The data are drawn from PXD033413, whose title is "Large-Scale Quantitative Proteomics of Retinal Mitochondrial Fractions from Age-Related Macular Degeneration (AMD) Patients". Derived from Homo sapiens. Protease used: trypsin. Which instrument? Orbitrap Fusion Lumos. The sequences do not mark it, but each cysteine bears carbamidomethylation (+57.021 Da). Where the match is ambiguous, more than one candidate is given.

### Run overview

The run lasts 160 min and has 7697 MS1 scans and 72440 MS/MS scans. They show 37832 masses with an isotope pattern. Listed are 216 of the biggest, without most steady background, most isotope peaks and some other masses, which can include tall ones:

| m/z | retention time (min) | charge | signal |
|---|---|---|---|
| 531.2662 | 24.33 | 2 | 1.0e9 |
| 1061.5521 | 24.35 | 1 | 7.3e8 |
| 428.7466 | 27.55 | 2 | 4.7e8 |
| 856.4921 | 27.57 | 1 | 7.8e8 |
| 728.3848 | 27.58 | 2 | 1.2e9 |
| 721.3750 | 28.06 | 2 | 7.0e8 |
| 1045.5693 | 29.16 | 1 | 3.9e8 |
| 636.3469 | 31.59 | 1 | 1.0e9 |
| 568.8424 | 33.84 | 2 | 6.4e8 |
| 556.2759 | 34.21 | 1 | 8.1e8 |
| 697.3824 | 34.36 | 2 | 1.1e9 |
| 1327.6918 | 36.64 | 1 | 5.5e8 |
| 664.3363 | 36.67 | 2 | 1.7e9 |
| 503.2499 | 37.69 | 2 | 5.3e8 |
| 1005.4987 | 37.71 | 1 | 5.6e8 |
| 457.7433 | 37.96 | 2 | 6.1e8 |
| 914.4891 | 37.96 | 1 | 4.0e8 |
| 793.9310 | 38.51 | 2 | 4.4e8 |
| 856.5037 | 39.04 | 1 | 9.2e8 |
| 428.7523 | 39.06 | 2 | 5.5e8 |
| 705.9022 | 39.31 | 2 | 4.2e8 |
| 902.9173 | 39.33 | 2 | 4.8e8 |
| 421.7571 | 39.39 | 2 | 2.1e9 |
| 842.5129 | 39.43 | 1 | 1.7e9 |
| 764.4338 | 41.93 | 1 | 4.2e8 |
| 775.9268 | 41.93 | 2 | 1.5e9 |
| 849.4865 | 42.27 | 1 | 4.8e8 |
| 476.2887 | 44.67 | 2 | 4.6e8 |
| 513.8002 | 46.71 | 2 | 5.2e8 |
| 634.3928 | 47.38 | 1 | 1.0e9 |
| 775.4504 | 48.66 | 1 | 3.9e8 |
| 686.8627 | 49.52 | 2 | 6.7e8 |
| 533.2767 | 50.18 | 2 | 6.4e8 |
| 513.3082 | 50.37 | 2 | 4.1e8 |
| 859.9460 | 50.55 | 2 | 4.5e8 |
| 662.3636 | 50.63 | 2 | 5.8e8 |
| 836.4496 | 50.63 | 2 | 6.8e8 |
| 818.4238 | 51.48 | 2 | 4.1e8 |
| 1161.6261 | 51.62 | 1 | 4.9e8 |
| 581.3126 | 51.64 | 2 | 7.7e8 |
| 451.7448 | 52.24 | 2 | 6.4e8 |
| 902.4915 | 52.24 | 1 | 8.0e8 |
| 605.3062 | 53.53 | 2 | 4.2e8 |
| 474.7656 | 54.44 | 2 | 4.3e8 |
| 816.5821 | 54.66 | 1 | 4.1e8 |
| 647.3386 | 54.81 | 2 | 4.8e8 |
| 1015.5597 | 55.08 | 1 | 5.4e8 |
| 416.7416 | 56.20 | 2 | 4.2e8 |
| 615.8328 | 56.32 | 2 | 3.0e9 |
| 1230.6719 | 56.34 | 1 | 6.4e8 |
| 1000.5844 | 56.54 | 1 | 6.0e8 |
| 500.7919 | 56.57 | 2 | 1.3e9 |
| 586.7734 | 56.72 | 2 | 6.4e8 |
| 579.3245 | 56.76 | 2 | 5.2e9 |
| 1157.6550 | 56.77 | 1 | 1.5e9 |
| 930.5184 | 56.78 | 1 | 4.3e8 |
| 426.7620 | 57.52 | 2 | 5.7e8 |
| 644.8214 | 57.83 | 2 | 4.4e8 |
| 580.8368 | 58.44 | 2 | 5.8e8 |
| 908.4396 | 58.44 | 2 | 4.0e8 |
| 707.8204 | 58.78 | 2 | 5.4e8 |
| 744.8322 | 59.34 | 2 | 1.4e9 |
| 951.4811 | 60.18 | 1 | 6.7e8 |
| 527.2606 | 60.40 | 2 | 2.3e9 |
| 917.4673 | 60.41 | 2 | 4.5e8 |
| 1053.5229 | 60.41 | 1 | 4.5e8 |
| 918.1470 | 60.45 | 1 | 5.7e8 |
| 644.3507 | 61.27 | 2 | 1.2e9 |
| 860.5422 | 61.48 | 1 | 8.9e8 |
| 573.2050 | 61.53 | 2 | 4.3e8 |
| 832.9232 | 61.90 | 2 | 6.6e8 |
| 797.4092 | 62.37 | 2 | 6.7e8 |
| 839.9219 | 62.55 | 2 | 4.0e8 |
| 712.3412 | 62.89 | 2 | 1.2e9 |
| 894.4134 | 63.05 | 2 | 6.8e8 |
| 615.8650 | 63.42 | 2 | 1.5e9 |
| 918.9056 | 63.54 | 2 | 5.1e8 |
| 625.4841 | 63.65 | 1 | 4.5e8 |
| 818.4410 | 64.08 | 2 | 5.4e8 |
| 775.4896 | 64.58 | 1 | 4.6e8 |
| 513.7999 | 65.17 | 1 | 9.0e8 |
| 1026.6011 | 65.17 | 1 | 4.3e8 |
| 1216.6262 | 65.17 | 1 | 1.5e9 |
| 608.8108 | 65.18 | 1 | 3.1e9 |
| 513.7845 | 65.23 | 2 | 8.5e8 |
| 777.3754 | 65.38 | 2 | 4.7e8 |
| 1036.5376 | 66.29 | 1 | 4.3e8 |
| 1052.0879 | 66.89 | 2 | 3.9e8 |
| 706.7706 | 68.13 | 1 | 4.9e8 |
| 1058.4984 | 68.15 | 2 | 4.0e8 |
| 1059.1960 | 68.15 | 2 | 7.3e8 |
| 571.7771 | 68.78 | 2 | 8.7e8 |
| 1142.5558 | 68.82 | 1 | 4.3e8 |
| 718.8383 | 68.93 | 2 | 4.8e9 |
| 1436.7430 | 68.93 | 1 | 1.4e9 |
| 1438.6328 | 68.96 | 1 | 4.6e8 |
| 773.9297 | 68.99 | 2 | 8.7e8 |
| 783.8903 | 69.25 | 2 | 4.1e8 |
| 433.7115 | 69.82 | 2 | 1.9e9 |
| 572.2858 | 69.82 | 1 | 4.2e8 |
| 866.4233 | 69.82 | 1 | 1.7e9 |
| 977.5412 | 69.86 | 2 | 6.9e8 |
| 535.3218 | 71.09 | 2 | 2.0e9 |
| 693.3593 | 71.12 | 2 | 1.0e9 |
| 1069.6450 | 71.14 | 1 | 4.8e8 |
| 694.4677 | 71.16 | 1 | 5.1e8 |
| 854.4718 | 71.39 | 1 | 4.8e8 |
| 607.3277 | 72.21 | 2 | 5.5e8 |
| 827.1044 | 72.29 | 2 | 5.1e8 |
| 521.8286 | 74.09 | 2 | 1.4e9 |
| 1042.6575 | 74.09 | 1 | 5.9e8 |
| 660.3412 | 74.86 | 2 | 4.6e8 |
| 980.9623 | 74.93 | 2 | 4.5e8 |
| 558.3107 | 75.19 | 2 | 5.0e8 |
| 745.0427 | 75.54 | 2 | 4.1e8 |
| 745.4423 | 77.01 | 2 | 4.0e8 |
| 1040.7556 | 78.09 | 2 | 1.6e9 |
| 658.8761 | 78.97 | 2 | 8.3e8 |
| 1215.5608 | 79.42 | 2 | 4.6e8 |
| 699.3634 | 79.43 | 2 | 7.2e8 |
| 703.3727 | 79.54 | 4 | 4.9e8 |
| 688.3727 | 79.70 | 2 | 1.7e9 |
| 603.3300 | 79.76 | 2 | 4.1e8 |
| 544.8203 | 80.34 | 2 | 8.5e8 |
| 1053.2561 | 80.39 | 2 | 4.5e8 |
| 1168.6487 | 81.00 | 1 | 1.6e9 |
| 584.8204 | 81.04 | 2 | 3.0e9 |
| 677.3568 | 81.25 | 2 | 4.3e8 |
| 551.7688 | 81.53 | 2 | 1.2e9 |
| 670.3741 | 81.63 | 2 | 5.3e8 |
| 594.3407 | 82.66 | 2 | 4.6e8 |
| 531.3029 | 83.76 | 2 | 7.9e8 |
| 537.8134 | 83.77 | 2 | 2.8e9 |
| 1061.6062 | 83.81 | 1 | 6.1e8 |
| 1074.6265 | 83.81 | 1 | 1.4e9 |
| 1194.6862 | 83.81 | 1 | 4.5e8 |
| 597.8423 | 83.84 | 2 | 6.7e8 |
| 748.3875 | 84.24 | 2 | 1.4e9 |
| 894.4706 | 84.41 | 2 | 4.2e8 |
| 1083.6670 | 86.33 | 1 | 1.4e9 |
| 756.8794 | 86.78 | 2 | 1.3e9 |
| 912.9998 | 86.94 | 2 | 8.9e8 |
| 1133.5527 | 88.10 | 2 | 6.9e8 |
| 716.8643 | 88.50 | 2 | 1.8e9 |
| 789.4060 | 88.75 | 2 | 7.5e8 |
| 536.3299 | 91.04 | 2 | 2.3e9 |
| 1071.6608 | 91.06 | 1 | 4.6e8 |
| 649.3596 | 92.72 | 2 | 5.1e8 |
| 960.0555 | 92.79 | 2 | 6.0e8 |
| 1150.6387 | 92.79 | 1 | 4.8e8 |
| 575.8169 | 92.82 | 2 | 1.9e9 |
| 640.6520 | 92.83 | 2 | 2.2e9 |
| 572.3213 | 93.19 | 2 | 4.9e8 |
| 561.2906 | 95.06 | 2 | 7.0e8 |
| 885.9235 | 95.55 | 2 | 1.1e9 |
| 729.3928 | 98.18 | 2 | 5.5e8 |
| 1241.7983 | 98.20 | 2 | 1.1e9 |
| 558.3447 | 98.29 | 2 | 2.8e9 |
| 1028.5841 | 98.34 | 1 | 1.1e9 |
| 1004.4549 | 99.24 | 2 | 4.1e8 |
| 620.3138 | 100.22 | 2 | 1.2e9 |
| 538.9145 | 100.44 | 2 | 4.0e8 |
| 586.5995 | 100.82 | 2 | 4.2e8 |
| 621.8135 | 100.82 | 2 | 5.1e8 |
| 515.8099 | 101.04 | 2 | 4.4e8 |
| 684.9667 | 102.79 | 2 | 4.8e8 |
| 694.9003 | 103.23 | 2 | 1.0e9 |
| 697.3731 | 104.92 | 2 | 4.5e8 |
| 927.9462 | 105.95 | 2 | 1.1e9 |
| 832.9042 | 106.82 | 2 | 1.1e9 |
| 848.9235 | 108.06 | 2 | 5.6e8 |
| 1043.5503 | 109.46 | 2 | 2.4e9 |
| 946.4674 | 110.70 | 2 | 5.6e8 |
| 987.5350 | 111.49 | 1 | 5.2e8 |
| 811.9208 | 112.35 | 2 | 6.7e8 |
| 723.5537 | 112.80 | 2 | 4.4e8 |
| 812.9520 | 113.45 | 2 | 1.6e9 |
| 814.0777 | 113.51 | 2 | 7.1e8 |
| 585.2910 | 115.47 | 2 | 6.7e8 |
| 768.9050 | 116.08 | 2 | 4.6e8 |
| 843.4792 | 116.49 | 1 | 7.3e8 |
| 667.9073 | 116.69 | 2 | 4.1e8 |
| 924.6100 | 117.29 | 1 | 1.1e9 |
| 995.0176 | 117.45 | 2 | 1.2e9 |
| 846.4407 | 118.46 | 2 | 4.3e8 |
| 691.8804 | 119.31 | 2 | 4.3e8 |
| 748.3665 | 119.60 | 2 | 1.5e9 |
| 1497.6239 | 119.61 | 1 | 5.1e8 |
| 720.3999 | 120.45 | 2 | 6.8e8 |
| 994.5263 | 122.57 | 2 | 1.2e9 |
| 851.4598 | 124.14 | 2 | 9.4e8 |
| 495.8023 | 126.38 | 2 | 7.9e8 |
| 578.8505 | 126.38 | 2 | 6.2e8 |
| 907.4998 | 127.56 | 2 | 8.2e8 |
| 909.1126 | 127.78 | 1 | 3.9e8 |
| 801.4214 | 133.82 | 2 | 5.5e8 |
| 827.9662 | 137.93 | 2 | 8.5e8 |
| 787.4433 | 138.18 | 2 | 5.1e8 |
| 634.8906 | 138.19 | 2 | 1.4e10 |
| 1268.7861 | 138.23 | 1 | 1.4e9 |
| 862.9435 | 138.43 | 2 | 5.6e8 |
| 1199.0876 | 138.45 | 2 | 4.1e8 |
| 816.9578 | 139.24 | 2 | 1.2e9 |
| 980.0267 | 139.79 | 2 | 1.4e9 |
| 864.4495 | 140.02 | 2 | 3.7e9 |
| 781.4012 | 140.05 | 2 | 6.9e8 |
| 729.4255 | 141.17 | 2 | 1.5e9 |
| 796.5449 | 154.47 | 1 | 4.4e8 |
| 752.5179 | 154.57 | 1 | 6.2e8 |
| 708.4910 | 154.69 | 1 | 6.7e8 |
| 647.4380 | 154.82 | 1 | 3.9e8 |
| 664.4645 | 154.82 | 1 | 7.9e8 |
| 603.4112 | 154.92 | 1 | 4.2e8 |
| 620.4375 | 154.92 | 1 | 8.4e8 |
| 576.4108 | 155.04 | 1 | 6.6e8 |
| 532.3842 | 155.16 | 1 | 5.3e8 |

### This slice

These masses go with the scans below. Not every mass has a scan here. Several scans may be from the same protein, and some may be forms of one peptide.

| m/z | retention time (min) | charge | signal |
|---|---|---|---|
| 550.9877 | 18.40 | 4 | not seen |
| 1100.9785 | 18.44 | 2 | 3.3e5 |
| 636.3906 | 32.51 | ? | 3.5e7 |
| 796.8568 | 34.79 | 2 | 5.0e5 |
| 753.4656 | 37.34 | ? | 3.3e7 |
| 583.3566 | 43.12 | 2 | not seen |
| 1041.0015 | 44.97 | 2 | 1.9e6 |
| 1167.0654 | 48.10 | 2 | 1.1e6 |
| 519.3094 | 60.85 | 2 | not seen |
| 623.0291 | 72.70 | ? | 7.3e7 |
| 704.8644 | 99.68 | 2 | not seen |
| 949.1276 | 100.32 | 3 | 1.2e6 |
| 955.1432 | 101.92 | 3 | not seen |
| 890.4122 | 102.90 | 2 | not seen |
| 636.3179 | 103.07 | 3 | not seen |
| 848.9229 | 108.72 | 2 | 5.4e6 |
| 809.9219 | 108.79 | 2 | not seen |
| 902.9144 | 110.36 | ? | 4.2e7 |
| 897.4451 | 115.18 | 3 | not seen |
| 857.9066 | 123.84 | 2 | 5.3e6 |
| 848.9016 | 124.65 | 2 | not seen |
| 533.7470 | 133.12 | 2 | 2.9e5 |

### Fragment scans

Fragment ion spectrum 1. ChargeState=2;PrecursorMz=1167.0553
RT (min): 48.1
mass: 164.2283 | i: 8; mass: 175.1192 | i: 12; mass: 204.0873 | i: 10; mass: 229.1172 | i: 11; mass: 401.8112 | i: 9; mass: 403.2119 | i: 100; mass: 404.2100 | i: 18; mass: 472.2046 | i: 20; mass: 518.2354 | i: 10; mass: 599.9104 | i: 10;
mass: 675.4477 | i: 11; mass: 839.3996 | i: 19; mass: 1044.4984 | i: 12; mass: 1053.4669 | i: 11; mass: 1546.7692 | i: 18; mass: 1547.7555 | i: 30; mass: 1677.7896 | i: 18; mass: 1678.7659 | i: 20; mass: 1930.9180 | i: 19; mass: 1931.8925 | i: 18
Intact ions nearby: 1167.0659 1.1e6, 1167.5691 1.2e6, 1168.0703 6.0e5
Proposed sequence: VEQDLAMGTDAEGEKIKDPMR - fairly confident, 90%
Source protein: Syntaxin-binding protein 1 (STXBP1, P61764)
Peak annotations:
  175.1192 y1+
  229.1172 b2+
  403.2119 y3+
  472.2046 b4+
  518.2354 y4+
  839.3996 y15++
  1044.4984 y19-NH3++
  1546.7692 y14+
  1677.7896 y15+
  1930.9180 b18+

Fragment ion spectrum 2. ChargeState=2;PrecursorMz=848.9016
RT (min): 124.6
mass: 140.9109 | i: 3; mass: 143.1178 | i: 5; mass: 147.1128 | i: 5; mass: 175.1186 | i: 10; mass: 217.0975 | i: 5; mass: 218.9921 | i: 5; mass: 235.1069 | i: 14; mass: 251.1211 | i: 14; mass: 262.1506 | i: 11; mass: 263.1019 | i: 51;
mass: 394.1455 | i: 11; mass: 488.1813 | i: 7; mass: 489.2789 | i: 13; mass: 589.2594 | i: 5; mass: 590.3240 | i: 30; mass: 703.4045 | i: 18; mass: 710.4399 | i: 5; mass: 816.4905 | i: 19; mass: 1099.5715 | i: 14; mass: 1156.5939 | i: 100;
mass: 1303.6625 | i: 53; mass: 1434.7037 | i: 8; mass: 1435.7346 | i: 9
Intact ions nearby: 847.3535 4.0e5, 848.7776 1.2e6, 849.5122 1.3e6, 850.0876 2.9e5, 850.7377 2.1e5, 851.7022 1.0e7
Proposed sequence: FDMFGD(-18.01)GELLTQVSR - leaning, 80%; FDMFGDGE(-18.01)LLTQVSR - doubtful, 5%
The peaks do not settle the modification site.
Source protein: Retinol-binding protein 3 (RBP3, P10745)
Peak annotations, taking the likeliest candidate:
  175.1186 y1+
  235.1069 a2+
  262.1506 y2+
  263.1019 b2+
  394.1455 b3+
  489.2789 y4+
  590.3240 y5+
  703.4045 y6+
  816.4905 y7+
  1099.5715 y10+
  1156.5939 y11+
  1303.6625 y12+
  1434.7037 y13+

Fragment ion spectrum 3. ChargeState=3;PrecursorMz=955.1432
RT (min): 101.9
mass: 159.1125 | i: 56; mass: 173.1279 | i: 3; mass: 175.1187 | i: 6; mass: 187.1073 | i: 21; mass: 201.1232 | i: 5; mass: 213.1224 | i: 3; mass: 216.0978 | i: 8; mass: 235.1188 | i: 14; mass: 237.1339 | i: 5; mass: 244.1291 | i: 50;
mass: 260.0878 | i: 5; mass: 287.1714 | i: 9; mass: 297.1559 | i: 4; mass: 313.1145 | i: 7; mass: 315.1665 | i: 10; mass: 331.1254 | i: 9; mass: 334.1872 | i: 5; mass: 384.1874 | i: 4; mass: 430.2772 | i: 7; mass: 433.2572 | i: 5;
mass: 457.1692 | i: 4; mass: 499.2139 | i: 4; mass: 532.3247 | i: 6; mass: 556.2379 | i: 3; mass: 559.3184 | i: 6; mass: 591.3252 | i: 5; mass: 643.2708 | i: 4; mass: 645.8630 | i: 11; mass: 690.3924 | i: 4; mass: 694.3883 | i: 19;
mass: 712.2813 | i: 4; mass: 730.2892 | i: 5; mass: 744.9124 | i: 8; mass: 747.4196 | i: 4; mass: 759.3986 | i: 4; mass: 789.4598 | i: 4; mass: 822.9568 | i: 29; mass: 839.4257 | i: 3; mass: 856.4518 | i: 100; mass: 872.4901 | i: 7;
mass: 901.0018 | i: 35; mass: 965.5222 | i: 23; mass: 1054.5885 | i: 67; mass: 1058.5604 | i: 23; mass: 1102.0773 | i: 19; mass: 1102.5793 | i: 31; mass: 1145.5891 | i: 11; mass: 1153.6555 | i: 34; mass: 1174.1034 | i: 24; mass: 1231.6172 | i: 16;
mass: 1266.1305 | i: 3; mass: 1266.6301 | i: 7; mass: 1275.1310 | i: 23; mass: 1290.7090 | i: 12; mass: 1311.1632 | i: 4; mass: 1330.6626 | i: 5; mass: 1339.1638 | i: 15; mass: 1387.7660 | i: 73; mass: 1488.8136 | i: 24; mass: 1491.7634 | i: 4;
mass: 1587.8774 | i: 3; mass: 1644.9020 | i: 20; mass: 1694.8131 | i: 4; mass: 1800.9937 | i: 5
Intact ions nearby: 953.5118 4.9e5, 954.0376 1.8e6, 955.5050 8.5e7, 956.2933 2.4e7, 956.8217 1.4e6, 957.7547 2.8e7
Proposed sequence: SVGASDGSSWEGVGVTPHVVVPAEEALAR - confident, 99%
Source protein: Retinol-binding protein 3 (RBP3, P10745)
Peak annotations:
  159.1125 a2+
  173.1279 int VT-CO
  175.1187 y1+
  187.1073 b2+
  201.1232 int VT
  216.0978 int GAS
  235.1188 int PH
  237.1339 int HV
  244.1291 b3+
  260.0878 int SDG
  287.1714 a4+
  297.1559 b4-H2O+
  315.1665 b4+
  331.1254 int GASD
  334.1872 int PHV
  384.1874 b5-H2O+
  430.2772 y4+
  433.2572 int PHVV
  499.2139 b6-H2O+
  532.3247 int PHVVV
  556.2379 b7-H2O+
  559.3184 y5+
  643.2708 b8-H2O+
  645.8630 y12++
  694.3883 y13++
  744.9124 y14++
  759.3986 y7+
  822.9568 y16++
  839.4257 y8-NH3+
  856.4518 y8+
  872.4901 y17++
  901.0018 y18++
  965.5222 y19++
  1054.5885 y10+
  1058.5604 y20++
  1102.0773 y21++
  1102.5793 y21++ isotope
  1145.5891 y22++
  1153.6555 y11+
  1174.1034 y23++
  1231.6172 y24++
  1266.1305 y25-H2O++
  1266.6301 y25-NH3++
  1275.1310 y25++
  1290.7090 y12+
  1339.1638 y27++
  1387.7660 y13+
  1488.8136 y14+
  1587.8774 y15+
  1644.9020 y16+
  1800.9937 y18+

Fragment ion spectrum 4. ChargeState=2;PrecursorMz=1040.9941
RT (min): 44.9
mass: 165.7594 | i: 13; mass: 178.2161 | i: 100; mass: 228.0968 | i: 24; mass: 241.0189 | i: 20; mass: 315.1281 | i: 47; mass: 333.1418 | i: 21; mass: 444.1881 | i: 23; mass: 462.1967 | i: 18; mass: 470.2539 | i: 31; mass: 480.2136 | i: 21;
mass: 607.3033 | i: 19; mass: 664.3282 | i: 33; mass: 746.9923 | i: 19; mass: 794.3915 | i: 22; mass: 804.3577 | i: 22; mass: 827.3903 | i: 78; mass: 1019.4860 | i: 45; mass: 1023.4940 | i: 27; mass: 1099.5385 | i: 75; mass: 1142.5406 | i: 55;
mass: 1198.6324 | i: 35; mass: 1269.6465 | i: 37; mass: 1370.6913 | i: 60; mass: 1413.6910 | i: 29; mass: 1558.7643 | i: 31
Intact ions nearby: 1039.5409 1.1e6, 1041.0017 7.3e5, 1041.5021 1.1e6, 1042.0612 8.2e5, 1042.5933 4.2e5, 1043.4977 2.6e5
Proposed sequence: SSASFSTTAVSARYGHWHK isolated at M+1 - fairly confident, 90%
Source protein: Syntaxin-binding protein 1 (STXBP1, P61764)
Peak annotations:
  228.0968 b3-H2O+
  315.1281 b4-H2O+
  333.1418 b4+
  462.1967 b5-H2O+
  470.2539 y3+
  480.2136 b5+
  607.3033 y4+
  664.3282 y5+
  827.3903 y6+

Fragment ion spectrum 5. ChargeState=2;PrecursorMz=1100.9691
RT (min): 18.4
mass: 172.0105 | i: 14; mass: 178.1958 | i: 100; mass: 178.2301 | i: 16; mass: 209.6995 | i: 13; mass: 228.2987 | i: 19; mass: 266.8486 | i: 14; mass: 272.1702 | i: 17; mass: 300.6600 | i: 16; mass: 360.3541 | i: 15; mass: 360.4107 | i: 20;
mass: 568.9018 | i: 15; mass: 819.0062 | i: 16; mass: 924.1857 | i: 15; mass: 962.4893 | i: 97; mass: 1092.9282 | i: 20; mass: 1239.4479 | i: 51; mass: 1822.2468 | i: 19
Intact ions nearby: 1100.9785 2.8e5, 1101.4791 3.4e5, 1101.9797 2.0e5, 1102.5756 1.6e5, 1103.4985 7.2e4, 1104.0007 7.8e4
Proposed sequence: DNQHQDEAEGDPGNRHEPR - tentative, 60%; other - tentative, 40%
Source protein: Golgi integral membrane protein 4 (GOLIM4, O00461), if the peptide is right
Peak annotations:
  272.1702 y2+
  962.4893 y8+
  1239.4479 b11+

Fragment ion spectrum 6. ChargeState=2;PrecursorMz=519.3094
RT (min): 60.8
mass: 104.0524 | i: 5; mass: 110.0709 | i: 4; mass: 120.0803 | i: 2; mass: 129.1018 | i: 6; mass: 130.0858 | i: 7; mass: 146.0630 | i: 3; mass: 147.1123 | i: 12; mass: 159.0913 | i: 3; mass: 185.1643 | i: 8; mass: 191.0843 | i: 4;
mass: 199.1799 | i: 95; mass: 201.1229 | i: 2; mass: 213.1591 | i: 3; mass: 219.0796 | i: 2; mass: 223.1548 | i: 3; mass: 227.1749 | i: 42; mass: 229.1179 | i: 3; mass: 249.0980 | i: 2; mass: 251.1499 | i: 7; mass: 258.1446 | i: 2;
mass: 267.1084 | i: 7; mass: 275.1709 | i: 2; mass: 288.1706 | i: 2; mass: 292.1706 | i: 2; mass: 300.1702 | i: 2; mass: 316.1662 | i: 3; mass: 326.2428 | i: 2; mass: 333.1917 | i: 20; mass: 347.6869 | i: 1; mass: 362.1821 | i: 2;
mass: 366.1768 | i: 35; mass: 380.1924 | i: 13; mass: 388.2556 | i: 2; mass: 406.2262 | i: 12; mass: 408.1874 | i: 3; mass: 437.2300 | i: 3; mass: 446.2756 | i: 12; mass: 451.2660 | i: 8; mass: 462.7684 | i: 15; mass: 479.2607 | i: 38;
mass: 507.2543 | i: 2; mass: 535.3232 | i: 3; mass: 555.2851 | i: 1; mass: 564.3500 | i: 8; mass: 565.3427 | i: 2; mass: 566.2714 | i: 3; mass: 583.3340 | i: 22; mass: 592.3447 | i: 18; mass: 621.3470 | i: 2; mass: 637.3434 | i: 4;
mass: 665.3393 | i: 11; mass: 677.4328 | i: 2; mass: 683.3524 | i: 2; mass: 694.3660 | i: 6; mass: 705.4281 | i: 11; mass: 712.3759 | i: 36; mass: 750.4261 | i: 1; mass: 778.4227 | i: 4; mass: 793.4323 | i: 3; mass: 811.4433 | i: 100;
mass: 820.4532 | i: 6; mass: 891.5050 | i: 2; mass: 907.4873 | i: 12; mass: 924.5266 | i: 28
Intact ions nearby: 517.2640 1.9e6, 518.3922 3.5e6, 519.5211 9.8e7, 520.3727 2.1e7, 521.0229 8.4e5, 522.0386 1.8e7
Proposed sequence: LLVEHIWK - confident, 99%
Source protein: Retinol-binding protein 3 (RBP3, P10745)
Peak annotations:
  110.0709 immonium H
  129.1018 y1-H2O+
  130.0858 y1-NH3+
  147.1123 y1+
  159.0913 immonium W
  185.1643 int LV-CO
  199.1799 a2+
  201.1229 int VE-CO
  213.1591 int LV
  223.1548 int HI-CO
  227.1749 b2+
  229.1179 int VE
  249.0980 int EH-H2O
  251.1499 int HI
  267.1084 int EH
  292.1706 y4++
  300.1702 int IW
  316.1662 y2-NH3+
  326.2428 b3+
  333.1917 y2+
  347.6869 y5-H2O++
  362.1821 int EHI-H2O
  366.1768 int VEH
  380.1924 int EHI
  406.2262 y6++
  437.2300 int HIW
  446.2756 y3+
  462.7684 y7++
  479.2607 int LVEH
  564.3500 a5+
  566.2714 int EHIW
  583.3340 y4+
  592.3447 b5+
  677.4328 a6+
  694.3660 y5-H2O+
  705.4281 b6+
  712.3759 y5+
  793.4323 y6-H2O+
  811.4433 y6+
  891.5050 b7+
  924.5266 y7+
Likely also present: MSDGLFLQK/2 at m/z 519.77, with b2+ 219.0796, y2+ 275.1709, y3+ 388.2556, y4+ 535.3232, y7+ 820.4532, y8+ 907.4873

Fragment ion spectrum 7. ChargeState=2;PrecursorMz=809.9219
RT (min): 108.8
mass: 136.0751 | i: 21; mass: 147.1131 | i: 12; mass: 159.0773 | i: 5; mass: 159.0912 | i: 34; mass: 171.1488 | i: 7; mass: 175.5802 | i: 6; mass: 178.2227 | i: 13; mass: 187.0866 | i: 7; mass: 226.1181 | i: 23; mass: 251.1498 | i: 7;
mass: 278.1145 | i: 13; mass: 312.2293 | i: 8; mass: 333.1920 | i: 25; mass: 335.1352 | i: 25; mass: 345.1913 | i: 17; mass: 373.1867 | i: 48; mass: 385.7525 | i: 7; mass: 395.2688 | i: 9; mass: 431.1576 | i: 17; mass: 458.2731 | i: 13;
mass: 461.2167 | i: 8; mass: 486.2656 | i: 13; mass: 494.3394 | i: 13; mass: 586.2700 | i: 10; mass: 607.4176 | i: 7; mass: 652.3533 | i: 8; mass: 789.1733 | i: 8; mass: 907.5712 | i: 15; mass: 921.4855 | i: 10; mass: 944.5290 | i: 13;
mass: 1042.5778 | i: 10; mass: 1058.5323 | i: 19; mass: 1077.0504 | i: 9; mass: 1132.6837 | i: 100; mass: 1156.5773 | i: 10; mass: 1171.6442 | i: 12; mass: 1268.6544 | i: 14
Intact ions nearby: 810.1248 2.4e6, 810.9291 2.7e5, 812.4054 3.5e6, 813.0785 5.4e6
Proposed sequence: YNGILHCLTTIWK - confident, 99%
Source protein: Solute carrier family 25 member 32 (SLC25A32, Q9H2D1)
Peak annotations:
  136.0751 immonium Y
  147.1131 y1+
  159.0912 immonium W
  278.1145 b2+
  333.1920 y2+
  335.1352 b3+
  921.4855 y7+
  1268.6544 b11-H2O+

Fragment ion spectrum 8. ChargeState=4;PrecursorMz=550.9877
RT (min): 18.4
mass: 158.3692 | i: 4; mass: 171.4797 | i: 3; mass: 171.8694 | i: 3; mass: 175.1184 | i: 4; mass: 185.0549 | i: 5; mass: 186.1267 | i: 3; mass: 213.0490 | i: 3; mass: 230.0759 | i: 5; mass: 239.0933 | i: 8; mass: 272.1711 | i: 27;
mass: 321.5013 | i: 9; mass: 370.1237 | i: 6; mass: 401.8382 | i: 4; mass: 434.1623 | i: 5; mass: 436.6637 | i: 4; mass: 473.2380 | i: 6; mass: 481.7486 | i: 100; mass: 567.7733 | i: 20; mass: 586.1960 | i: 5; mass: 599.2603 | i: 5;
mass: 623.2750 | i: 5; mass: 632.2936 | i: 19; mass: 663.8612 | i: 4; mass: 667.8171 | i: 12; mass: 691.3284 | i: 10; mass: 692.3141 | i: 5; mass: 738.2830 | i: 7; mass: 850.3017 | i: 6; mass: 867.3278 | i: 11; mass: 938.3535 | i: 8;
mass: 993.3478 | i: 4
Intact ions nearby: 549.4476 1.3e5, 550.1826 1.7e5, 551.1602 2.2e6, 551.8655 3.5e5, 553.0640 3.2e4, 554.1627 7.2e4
Proposed sequence: DNQHQDEAEGDPGNRHEPR - fairly confident, 90%
Source protein: Golgi integral membrane protein 4 (GOLIM4, O00461)
Peak annotations:
  175.1184 y1+
  213.0490 b2-NH3+
  230.0759 b2+
  239.0933 b4-H2O++
  272.1711 y2+
  321.5013 y8+++
  434.1623 b7++
  473.2380 y8-NH3++
  481.7486 y8++
  567.7733 y10++
  632.2936 y11++
  667.8171 y12++
  691.3284 int PGNRHE
  738.2830 b6+
  850.3017 b7-NH3+
  867.3278 b7+
  938.3535 b8+

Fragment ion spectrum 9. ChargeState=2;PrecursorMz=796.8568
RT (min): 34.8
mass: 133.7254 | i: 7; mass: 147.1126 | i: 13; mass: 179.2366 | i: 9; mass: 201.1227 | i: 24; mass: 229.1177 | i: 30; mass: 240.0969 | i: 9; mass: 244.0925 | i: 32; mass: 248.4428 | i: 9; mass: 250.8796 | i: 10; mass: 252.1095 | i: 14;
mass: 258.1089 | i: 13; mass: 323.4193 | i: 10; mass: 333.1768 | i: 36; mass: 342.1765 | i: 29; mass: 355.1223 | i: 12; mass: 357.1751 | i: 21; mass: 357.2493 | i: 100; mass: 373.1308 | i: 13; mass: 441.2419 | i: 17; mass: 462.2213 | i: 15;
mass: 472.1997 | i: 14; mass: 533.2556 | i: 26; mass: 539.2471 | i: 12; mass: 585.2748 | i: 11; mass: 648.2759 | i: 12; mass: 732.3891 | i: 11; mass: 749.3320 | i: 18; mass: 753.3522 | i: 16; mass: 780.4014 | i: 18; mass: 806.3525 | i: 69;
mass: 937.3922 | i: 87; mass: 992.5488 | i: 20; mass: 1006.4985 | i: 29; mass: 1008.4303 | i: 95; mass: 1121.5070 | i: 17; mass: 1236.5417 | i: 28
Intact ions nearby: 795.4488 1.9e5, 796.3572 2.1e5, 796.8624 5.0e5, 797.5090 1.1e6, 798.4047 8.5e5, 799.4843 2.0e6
Against scan 1, the neutral mass is about 740.40 Da lighter. Shared peaks include that scan's b2+ and b4+. Shifted by that mass: scan 1's y15+ to 937.3922 (y9+ here).
Proposed sequence: VEQDLAMGTDAEGEK - confident, 99%
Source protein: Syntaxin-binding protein 1 (STXBP1, P61764)
Peak annotations:
  147.1126 y1+
  201.1227 a2+
  229.1177 b2+
  240.0969 int EQ-H2O
  244.0925 int QD
  258.1089 int EQ
  333.1768 y3+
  357.1751 b3+
  462.2213 y4+
  472.1997 b4+
  533.2556 y5+
  648.2759 y6+
  749.3320 y7+
  806.3525 y8+
  937.3922 y9+
  1008.4303 y10+
  1121.5070 y11+
  1236.5417 y12+

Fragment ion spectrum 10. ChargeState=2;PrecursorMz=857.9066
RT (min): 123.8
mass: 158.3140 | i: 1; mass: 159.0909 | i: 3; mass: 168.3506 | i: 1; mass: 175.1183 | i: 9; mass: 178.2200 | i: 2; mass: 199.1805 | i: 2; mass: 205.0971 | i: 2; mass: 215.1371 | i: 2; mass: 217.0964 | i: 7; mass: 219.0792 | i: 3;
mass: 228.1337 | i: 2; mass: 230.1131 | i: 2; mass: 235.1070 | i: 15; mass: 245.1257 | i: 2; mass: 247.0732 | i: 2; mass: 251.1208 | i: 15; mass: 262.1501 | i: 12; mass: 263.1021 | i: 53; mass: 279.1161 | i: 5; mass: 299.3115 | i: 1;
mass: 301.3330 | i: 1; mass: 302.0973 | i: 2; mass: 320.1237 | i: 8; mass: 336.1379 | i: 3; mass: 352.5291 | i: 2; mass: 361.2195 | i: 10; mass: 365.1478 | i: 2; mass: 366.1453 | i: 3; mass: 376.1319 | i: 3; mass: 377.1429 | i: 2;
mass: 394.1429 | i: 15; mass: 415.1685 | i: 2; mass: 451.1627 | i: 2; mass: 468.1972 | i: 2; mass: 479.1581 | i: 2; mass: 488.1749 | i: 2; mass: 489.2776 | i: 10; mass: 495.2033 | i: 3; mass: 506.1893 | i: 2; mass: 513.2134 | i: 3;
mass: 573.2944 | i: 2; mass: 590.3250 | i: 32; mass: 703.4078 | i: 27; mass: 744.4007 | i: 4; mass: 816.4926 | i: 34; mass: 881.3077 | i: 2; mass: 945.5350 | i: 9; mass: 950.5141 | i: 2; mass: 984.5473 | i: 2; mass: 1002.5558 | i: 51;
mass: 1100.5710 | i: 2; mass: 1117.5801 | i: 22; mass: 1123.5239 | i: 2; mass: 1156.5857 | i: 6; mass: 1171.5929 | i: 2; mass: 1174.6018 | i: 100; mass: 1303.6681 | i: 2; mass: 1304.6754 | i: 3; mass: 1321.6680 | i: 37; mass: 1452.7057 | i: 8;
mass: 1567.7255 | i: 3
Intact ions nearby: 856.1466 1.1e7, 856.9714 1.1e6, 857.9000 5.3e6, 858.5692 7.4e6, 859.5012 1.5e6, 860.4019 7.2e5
Proposed sequence: FDMFGDGELLTQVSR - confident, 99%
Source protein: Retinol-binding protein 3 (RBP3, P10745)
Peak annotations:
  175.1183 y1+
  205.0971 int FG
  215.1371 int LT
  219.0792 int DM-CO
  228.1337 int QV
  230.1131 int TQ
  235.1070 a2+
  245.1257 y2-NH3+
  247.0732 int DM
  251.1208 int MF-CO
  262.1501 y2+
  263.1021 b2+
  279.1161 int MF
  302.0973 int DGE
  320.1237 int FGD
  336.1379 int MFG
  361.2195 y3+
  366.1453 a3+
  376.1319 b3-H2O+
  377.1429 int FGDG
  394.1429 b3+
  451.1627 int DMFG
  489.2776 y4+
  573.2944 y5-NH3+
  590.3250 y5+
  703.4078 y6+
  816.4926 y7+
  881.3077 b8-H2O+
  945.5350 y8+
  984.5473 y9-H2O+
  1002.5558 y9+
  1117.5801 y10+
  1156.5857 y11-H2O+
  1174.6018 y11+
  1303.6681 y12-H2O+
  1304.6754 y12-H2O+ isotope
  1321.6680 y12+
  1452.7057 y13+
  1567.7255 y14+

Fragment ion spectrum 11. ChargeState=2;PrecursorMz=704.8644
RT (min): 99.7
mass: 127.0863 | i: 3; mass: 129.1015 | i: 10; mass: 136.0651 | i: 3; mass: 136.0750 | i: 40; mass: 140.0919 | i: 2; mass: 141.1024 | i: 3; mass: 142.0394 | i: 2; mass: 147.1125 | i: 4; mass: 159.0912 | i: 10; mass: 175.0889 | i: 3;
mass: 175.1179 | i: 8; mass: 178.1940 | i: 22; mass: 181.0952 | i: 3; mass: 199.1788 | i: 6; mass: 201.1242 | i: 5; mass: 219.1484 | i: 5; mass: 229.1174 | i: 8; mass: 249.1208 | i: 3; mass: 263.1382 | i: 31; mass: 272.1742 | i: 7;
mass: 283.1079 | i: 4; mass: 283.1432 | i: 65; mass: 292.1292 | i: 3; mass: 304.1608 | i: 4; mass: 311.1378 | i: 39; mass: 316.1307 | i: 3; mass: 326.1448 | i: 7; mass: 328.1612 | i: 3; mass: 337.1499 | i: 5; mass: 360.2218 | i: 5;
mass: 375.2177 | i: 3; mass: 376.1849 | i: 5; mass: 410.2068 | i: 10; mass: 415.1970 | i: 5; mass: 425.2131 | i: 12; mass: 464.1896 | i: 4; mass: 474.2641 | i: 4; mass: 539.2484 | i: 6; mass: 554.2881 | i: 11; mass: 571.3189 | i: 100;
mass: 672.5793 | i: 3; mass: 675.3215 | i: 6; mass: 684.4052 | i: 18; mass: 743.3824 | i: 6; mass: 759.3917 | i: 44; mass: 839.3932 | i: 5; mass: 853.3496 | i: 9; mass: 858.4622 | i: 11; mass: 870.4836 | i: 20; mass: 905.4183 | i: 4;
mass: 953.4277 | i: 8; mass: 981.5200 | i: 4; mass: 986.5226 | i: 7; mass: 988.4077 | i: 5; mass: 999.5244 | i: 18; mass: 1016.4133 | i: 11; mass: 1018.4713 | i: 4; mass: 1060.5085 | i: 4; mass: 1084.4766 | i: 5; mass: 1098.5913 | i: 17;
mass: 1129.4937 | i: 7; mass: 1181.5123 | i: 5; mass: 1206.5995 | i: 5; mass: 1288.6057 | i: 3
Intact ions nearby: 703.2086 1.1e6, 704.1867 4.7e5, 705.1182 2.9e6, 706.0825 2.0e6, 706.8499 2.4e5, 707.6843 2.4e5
Proposed sequence: YFVEWIPNNVK - confident, 99%
Source protein: Tubulin beta-4B chain (TUBB4B, P68371) (or a close relative)
Peak annotations:
  129.1015 y1-H2O+
  136.0750 immonium Y
  147.1125 y1+
  159.0912 immonium W
  201.1242 int VE-CO
  229.1174 int VE
  283.1432 a2+
  311.1378 b2+
  316.1307 int EW
  326.1448 int PNN
  328.1612 int NNV
  360.2218 y3+
  376.1849 int FVE
  410.2068 b3+
  415.1970 int VEW
  425.2131 int PNNV
  474.2641 y4+
  539.2484 b4+
  554.2881 y5-NH3+
  571.3189 y5+
  684.4052 y6+
  870.4836 y7+
  981.5200 y8-H2O+
  999.5244 y8+
  1098.5913 y9+

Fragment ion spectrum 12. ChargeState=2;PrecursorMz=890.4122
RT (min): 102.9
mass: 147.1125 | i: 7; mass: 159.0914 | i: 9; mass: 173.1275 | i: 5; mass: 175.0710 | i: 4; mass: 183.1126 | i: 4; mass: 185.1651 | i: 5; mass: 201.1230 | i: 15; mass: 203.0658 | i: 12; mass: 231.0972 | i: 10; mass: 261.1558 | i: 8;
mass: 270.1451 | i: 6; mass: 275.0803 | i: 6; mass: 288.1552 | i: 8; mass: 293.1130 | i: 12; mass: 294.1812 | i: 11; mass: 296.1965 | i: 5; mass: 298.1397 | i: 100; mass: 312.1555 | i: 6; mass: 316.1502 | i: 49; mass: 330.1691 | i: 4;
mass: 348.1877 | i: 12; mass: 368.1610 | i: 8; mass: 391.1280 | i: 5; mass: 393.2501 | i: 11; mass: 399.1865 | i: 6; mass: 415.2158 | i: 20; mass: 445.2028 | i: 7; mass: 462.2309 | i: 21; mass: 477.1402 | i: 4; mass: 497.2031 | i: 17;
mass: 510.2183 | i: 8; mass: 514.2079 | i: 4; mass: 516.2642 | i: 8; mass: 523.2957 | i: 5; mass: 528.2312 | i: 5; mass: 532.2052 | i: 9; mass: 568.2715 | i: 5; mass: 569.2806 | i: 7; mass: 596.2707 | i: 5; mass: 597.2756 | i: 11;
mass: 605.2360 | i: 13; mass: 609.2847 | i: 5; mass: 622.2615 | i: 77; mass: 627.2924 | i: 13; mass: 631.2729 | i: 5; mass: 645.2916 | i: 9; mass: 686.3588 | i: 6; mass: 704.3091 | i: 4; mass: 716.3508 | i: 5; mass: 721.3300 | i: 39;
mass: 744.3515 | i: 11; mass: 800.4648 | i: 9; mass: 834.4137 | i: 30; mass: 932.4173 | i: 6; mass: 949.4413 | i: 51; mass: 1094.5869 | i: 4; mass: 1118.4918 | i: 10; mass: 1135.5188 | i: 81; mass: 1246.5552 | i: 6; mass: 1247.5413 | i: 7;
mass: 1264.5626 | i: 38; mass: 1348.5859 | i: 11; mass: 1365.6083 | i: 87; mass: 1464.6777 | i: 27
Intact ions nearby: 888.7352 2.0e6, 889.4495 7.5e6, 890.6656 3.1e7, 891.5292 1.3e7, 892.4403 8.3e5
Proposed sequence: DSIVTEWDLVCNSNK - confident, 99%
Source protein: Organic anion transporter 3 (SLC22A8, Q8TCC7)
Peak annotations:
  147.1125 y1+
  159.0914 immonium W
  173.1275 int SI-CO
  175.0710 a2+
  183.1126 int SI-H2O
  201.1230 int SI
  203.0658 b2+
  231.0972 int TE
  261.1558 y2+
  275.0803 int CN
  288.1552 a3+
  298.1397 b3-H2O+
  316.1502 b3+
  348.1877 y3+
  415.2158 b4+
  445.2028 y4-NH3+
  462.2309 y4+
  516.2642 b5+
  532.2052 int TEWD
  605.2360 y5-NH3+
  622.2615 y5+
  627.2924 b6-H2O+
  704.3091 y6-NH3+
  721.3300 y6+
  834.4137 y7+
  932.4173 y8-NH3+
  949.4413 y8+
  1118.4918 y9-NH3+
  1135.5188 y9+
  1246.5552 y10-H2O+
  1247.5413 y10-NH3+
  1264.5626 y10+
  1348.5859 y11-NH3+
  1365.6083 y11+
  1464.6777 y12+

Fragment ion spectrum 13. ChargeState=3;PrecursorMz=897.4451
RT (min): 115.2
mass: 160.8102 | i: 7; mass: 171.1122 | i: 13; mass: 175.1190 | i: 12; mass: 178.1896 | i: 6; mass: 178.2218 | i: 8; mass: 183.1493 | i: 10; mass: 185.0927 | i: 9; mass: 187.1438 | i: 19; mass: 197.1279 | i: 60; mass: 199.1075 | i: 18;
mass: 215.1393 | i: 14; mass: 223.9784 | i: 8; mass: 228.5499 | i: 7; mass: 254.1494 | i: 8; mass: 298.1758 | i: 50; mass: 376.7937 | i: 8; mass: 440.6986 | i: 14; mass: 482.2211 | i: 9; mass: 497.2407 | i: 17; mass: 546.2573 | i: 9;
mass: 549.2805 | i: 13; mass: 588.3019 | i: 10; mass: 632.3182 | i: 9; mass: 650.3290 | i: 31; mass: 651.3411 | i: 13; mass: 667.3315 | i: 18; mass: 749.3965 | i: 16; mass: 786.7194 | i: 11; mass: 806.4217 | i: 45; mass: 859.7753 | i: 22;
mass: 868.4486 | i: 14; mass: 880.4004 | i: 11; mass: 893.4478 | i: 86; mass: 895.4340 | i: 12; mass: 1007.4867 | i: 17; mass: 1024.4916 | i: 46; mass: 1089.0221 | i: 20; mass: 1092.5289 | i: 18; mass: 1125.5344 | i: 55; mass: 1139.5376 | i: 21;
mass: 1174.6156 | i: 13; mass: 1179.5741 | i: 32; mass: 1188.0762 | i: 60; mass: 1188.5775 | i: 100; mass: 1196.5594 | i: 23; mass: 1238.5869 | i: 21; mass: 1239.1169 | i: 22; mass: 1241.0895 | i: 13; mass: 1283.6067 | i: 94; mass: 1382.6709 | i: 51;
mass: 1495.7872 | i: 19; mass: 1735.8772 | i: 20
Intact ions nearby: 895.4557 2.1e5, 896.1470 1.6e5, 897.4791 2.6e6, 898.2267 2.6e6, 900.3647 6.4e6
Proposed sequence: LTTPTYGD(-18.01)LNHLVSATMSGVTTCLR - leaning, 80%; other - doubtful, 20%
Source protein: Tubulin beta-4B chain (TUBB4B, P68371) (or a close relative), if the peptide is right
Peak annotations:
  171.1122 int TP-CO
  175.1190 y1+
  187.1438 a2+
  197.1279 b2-H2O+
  199.1075 int TP
  215.1393 b2+
  298.1758 b3-H2O+
  549.2805 y4+
  632.3182 y5-H2O+
  650.3290 y5+
  749.3965 y6+
  806.4217 y7+
  893.4478 y8+
  1007.4867 y19++
  1024.4916 y9+
  1089.0221 y20++
  1125.5344 y10+
  1139.5376 y21++
  1179.5741 y22-NH3++
  1188.0762 y22++
  1188.5775 y22++ isotope
  1196.5594 y11+
  1238.5869 y23++
  1283.6067 y12+
  1382.6709 y13+

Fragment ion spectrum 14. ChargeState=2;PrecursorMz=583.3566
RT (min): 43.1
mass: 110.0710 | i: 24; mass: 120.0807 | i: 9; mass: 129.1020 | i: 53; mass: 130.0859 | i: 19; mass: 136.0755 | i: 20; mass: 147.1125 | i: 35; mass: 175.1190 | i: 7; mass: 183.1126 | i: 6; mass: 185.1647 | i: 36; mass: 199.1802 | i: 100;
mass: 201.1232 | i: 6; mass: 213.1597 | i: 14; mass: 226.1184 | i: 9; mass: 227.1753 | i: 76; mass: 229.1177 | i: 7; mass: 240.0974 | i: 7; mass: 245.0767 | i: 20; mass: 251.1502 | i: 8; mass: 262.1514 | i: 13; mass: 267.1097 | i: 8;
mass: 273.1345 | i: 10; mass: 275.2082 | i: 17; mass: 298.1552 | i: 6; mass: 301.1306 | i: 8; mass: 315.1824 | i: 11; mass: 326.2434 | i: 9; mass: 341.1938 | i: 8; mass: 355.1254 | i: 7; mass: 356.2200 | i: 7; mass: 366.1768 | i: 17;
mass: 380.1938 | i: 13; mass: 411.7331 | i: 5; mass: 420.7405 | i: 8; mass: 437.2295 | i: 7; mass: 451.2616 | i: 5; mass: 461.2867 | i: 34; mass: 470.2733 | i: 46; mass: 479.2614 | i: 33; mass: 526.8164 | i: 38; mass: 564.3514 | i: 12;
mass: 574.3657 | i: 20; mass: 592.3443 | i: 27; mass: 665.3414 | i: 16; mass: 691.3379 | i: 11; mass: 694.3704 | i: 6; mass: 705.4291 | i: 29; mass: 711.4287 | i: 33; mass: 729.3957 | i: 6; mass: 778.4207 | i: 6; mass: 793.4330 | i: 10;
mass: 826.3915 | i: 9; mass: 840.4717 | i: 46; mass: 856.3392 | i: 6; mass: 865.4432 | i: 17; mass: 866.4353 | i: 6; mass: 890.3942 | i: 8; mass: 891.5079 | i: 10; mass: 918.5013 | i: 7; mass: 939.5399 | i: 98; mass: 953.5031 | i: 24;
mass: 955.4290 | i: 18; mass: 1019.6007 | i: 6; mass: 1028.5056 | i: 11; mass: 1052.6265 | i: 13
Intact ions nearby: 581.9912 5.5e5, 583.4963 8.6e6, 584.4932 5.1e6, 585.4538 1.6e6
Relative to scan 6, the neutral mass is about 128.09 Da heavier. The peaks in common include scan 6's b2+, b3+, b5+, b6+, b7+ and y1+. Shifted by that mass, divided by the ion's charge: scan 6's y2+ to 461.2867 (y3+ here), y3+ to 574.3657 (y4+ here), y4+ to 711.4287 (y5+ here), y4++ to 356.2200 (y5++ here), y5+ to 840.4717 (y6+ here).
Proposed sequence: LLVEHIWKK - confident, 99%
Source protein: Retinol-binding protein 3 (RBP3, P10745)
Peak annotations:
  110.0710 immonium H
  129.1020 y1-H2O+
  130.0859 y1-NH3+
  147.1125 y1+
  185.1647 int LV-CO
  199.1802 a2+
  201.1232 int VE-CO
  213.1597 int LV
  227.1753 b2+
  229.1177 int VE
  251.1502 int HI
  267.1097 int EH
  275.2082 y2+
  315.1824 int WK
  326.2434 b3+
  356.2200 y5++
  366.1768 int VEH
  380.1938 int EHI
  411.7331 y6-H2O++
  420.7405 y6++
  437.2295 int HIW
  461.2867 y3+
  470.2733 y7++
  479.2614 int LVEH
  526.8164 y8++
  564.3514 a5+
  574.3657 y4+
  592.3443 b5+
  705.4291 b6+
  711.4287 y5+
  840.4717 y6+
  891.5079 b7+
  939.5399 y7+
  1019.6007 b8+
  1052.6265 y8+

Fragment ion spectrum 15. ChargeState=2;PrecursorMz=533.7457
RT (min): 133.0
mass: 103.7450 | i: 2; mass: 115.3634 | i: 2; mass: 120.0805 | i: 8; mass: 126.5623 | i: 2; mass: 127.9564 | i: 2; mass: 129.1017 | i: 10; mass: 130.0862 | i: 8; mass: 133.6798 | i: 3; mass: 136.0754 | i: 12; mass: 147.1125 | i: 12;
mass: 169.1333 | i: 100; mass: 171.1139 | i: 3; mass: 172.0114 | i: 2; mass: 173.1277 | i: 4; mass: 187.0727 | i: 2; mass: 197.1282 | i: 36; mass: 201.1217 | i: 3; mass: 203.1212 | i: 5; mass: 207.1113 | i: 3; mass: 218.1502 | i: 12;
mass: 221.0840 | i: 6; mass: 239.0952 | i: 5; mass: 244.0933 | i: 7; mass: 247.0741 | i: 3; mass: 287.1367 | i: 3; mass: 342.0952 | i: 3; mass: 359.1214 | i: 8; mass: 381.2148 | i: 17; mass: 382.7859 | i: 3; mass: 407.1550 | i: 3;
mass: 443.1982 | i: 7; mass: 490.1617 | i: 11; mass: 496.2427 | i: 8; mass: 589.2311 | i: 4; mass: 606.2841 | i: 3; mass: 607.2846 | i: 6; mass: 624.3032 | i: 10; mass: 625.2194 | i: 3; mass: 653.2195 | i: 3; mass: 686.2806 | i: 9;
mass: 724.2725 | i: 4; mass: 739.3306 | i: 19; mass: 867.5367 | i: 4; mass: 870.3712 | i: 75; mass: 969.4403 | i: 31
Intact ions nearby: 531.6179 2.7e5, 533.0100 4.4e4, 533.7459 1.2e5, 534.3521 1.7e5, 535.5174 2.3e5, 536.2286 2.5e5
Proposed sequence: PVMDQDYAK - confident, 99%
Source protein: ER membrane protein complex subunit 1 (EMC1, Q8N766)
Peak annotations:
  129.1017 y1-H2O+
  130.0862 y1-NH3+
  136.0754 immonium Y
  147.1125 y1+
  169.1333 a2+
  197.1282 b2+
  201.1217 y2-NH3+
  218.1502 y2+
  244.0933 int DQ
  247.0741 int MD
  359.1214 int DQD
  381.2148 y3+
  407.1550 int QDY
  443.1982 b4+
  490.1617 int MDQD
  496.2427 y4+
  624.3032 y5+
  686.2806 b6+
  739.3306 y6+
  870.3712 y7+
  969.4403 y8+

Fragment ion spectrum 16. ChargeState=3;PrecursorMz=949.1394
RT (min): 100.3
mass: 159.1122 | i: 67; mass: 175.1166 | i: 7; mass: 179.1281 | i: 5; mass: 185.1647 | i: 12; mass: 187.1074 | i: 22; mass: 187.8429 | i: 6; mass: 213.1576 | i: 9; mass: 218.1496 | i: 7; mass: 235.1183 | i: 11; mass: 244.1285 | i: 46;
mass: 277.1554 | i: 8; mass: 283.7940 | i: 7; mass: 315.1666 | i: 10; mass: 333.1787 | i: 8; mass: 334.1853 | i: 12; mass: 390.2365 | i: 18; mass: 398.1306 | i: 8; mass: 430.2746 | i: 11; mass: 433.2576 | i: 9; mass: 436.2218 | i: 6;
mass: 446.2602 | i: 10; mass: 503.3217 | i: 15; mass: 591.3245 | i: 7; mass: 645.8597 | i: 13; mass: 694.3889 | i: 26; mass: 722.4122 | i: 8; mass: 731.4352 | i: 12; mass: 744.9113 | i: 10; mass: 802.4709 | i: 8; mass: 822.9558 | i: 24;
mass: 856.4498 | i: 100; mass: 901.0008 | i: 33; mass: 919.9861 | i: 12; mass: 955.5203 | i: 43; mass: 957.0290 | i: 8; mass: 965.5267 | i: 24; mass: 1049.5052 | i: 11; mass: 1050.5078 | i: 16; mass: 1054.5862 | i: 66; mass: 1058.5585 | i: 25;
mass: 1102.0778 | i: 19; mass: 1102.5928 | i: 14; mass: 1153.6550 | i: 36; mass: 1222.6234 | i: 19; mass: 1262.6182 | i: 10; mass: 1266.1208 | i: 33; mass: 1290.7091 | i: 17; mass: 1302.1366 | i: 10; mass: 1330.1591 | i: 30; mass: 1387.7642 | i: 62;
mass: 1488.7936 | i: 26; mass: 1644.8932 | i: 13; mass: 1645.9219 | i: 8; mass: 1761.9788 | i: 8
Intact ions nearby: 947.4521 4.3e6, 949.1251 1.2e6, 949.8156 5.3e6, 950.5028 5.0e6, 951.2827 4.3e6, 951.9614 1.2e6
Compared with scan 3, this peptide measures about 18.01 Da lighter. Recurring here: scan 3's y13++, y14++, y16+, y16++, y18++, y19++, y20++ and y21++. Moved by the same mass, divided by the ion's charge: scan 3's y24++ to 1222.6234, y25++ to 1266.1208, y27++ to 1330.1591.
Proposed sequence: SVGASD(-18.01)GSSWEGVGVTPHVVVPAEEALAR - leaning, 65%; SVGASDGS(-18.01)SWEGVGVTPHVVVPAEEALAR - doubtful, 15%; other - doubtful, 20%
The peaks do not settle the modification site.
Source protein: Retinol-binding protein 3 (RBP3, P10745)
Peak annotations, taking the likeliest candidate:
  159.1122 a2+
  175.1166 y1+
  187.1074 b2+
  235.1183 int PH
  244.1285 b3+
  315.1666 b4+
  334.1853 int PHV
  430.2746 y4+
  433.2576 int PHVV
  645.8597 y12++
  694.3889 y13++
  744.9113 y14++
  822.9558 y16++
  856.4498 y8+
  901.0008 y18++
  955.5203 y9+
  965.5267 y19++
  1054.5862 y10+
  1058.5585 y20++
  1102.0778 y21++
  1153.6550 y11+
  1222.6234 y24++
  1266.1208 y25++
  1290.7091 y12+
  1330.1591 y27++
  1387.7642 y13+
  1644.8932 y16+

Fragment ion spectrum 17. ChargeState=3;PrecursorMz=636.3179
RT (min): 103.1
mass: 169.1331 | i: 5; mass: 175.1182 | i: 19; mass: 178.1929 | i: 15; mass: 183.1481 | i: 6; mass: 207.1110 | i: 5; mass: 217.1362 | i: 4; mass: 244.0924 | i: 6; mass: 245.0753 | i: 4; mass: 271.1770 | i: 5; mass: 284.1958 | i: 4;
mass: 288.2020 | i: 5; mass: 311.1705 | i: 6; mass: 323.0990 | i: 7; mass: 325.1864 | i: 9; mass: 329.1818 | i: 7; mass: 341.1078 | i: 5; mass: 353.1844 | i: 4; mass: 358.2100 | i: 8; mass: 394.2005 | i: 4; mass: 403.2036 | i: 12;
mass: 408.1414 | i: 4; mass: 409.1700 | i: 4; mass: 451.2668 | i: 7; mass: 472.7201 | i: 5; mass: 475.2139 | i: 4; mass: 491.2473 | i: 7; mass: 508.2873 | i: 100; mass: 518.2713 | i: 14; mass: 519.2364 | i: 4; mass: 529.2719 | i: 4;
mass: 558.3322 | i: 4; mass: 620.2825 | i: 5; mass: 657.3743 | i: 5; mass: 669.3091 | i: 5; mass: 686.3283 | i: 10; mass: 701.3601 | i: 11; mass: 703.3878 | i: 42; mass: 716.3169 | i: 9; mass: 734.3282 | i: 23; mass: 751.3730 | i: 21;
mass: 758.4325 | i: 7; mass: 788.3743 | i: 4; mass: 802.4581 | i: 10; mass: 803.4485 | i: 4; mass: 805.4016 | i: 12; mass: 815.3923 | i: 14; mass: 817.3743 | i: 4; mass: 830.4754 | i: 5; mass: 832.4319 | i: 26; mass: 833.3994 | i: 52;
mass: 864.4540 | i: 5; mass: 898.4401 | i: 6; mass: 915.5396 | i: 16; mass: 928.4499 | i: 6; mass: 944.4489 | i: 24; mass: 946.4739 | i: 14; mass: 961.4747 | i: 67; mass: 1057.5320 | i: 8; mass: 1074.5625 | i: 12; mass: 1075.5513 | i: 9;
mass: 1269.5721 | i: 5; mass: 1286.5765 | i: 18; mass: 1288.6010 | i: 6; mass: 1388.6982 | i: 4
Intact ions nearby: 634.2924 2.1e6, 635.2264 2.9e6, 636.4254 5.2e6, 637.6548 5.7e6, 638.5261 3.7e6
Proposed sequence: FSFHTNVLED(-18.01)NIGYLR - fairly confident, 85%; other - doubtful, 15%
Source protein: Retinol-binding protein 3 (RBP3, P10745)
Peak annotations:
  175.1182 y1+
  207.1110 a2+
  271.1770 y2-NH3+
  288.2020 y2+
  323.0990 int ED(-18.01)N-H2O
  341.1078 int ED(-18.01)N
  451.2668 y3+
  472.7201 y8-NH3++
  508.2873 y4+
  519.2364 b4+
  529.2719 y9-NH3++
  620.2825 b5+
  716.3169 b6-H2O+
  734.3282 b6+
  805.4016 a7+
  815.3923 b7-H2O+
  832.4319 y7+
  833.3994 b7+
  928.4499 b8-H2O+
  944.4489 y8-NH3+
  946.4739 b8+
  961.4747 y8+
  1057.5320 y9-NH3+
  1074.5625 y9+
  1269.5721 b11-NH3+
  1286.5765 b11+
  1388.6982 y12+

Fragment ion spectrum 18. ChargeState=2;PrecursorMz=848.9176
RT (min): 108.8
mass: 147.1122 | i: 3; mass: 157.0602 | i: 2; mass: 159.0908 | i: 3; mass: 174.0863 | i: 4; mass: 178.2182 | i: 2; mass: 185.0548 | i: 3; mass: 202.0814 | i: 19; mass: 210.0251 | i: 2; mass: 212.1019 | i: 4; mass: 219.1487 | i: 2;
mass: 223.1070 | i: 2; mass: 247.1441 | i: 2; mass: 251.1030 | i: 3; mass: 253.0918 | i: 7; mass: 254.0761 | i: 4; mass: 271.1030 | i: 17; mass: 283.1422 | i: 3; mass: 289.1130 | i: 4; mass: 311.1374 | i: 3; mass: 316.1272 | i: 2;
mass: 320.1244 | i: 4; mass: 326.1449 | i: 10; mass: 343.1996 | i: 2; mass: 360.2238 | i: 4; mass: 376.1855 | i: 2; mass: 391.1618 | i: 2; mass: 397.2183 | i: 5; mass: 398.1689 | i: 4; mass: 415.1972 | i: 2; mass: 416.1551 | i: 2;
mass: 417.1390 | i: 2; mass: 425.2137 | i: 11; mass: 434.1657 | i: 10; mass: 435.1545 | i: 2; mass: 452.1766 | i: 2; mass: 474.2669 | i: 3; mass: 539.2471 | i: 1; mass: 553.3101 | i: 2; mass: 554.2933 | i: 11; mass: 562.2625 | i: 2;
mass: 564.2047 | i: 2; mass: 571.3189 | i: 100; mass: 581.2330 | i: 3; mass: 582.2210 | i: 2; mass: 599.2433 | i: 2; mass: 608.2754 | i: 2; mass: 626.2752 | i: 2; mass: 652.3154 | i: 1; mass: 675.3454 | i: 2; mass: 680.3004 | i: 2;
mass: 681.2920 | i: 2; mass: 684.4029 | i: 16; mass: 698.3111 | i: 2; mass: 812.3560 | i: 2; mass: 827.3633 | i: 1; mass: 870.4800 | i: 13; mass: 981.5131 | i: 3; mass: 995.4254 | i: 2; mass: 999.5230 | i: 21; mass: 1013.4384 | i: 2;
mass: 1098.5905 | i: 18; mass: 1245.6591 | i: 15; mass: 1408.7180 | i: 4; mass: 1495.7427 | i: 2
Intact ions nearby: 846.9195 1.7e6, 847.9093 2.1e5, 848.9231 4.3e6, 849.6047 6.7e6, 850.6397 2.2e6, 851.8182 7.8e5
Compared with scan 11, the neutral mass is about 288.11 Da heavier. Shared peaks include scan 11's y1+, y3+, y4+, y5+, y6+, y7+, y8+ and y9+. Moved by the same mass: scan 11's b2+ to 599.2433 (b5+ here), b3+ to 698.3111 (b6+ here).
Proposed sequence: NSSYFVEWIPNNVK - confident, 99%
Source protein: Tubulin beta-4B chain (TUBB4B, P68371) (or a close relative)
Peak annotations:
  147.1122 y1+
  159.0908 immonium W
  174.0863 a2+
  185.0548 b2-NH3+
  202.0814 b2+
  212.1019 int PN
  219.1487 int FV-CO
  223.1070 int SY-CO
  247.1441 int FV
  251.1030 int SY
  271.1030 b3-H2O+
  283.1422 int YF-CO
  289.1130 b3+
  311.1374 int YF
  316.1272 int EW
  326.1449 int PNN
  343.1996 y3-NH3+
  360.2238 y3+
  376.1855 int FVE
  398.1689 int SYF
  415.1972 int VEW
  425.2137 int PNNV
  434.1657 b4-H2O+
  435.1545 b4-NH3+
  452.1766 b4+
  474.2669 y4+
  539.2471 int YFVE
  554.2933 y5-NH3+
  562.2625 int FVEW
  571.3189 y5+
  581.2330 b5-H2O+
  582.2210 b5-NH3+
  599.2433 b5+
  680.3004 b6-H2O+
  681.2920 b6-NH3+
  684.4029 y6+
  698.3111 b6+
  870.4800 y7+
  981.5131 y8-H2O+
  995.4254 b8-H2O+
  999.5230 y8+
  1013.4384 b8+
  1098.5905 y9+
  1245.6591 y10+
  1408.7180 y11+
  1495.7427 y12+

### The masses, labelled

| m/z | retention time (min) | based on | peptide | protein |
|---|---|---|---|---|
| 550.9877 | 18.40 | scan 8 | DNQHQDEAEGDPGNRHEPR | GOLIM4 |
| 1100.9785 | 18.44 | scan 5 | DNQHQDEAEGDPGNRHEPR (uncertain) | GOLIM4, if the peptide is right |
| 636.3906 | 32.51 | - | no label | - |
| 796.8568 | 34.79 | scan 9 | VEQDLAMGTDAEGEK | STXBP1 |
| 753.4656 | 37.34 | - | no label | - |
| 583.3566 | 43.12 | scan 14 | LLVEHIWKK | RBP3 |
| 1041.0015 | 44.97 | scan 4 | SSASFSTTAVSARYGHWHK isolated at M+1 | STXBP1 |
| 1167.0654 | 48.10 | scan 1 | VEQDLAMGTDAEGEKIKDPMR | STXBP1 |
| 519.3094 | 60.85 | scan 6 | LLVEHIWK | RBP3 |
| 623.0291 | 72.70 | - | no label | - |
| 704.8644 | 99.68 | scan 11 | YFVEWIPNNVK | TUBB4B (or a close relative) |
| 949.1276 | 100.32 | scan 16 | SVGASD(-18.01)GSSWEGVGVTPHVVVPAEEALAR (site uncertain) | RBP3 |
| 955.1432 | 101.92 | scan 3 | SVGASDGSSWEGVGVTPHVVVPAEEALAR | RBP3 |
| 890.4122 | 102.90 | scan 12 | DSIVTEWDLVCNSNK | SLC22A8 |
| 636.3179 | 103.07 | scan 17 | FSFHTNVLED(-18.01)NIGYLR | RBP3 |
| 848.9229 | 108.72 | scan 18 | NSSYFVEWIPNNVK | TUBB4B (or a close relative) |
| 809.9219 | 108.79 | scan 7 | YNGILHCLTTIWK | SLC25A32 |
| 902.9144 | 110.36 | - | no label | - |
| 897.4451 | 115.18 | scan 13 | LTTPTYGD(-18.01)LNHLVSATMSGVTTCLR (uncertain) | TUBB4B (or a close relative), if the peptide is right |
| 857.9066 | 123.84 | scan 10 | FDMFGDGELLTQVSR | RBP3 |
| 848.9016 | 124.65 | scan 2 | FDMFGD(-18.01)GELLTQVSR (site uncertain) | RBP3 |
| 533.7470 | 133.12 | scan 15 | PVMDQDYAK | EMC1 |

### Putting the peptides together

- Scans 1, 4 and 9: 3 peptides of Syntaxin-binding protein 1 (STXBP1, P61764). These scans cover residues 368-388 and 506-524 of its 594 residues.
- Scans 2, 3, 6, 10, 14, 16 and 17: 5 peptides of Retinol-binding protein 3 (RBP3, P10745). These scans cover residues 1031-1070 and 1197-1225 of its 1247 residues.
- Scans 11 and 18: 2 peptides of Tubulin beta-4B chain (TUBB4B, P68371). These scans cover residues 337-350 of its 445 residues. Each could also come from a close relative. Scan 13 may belong here too.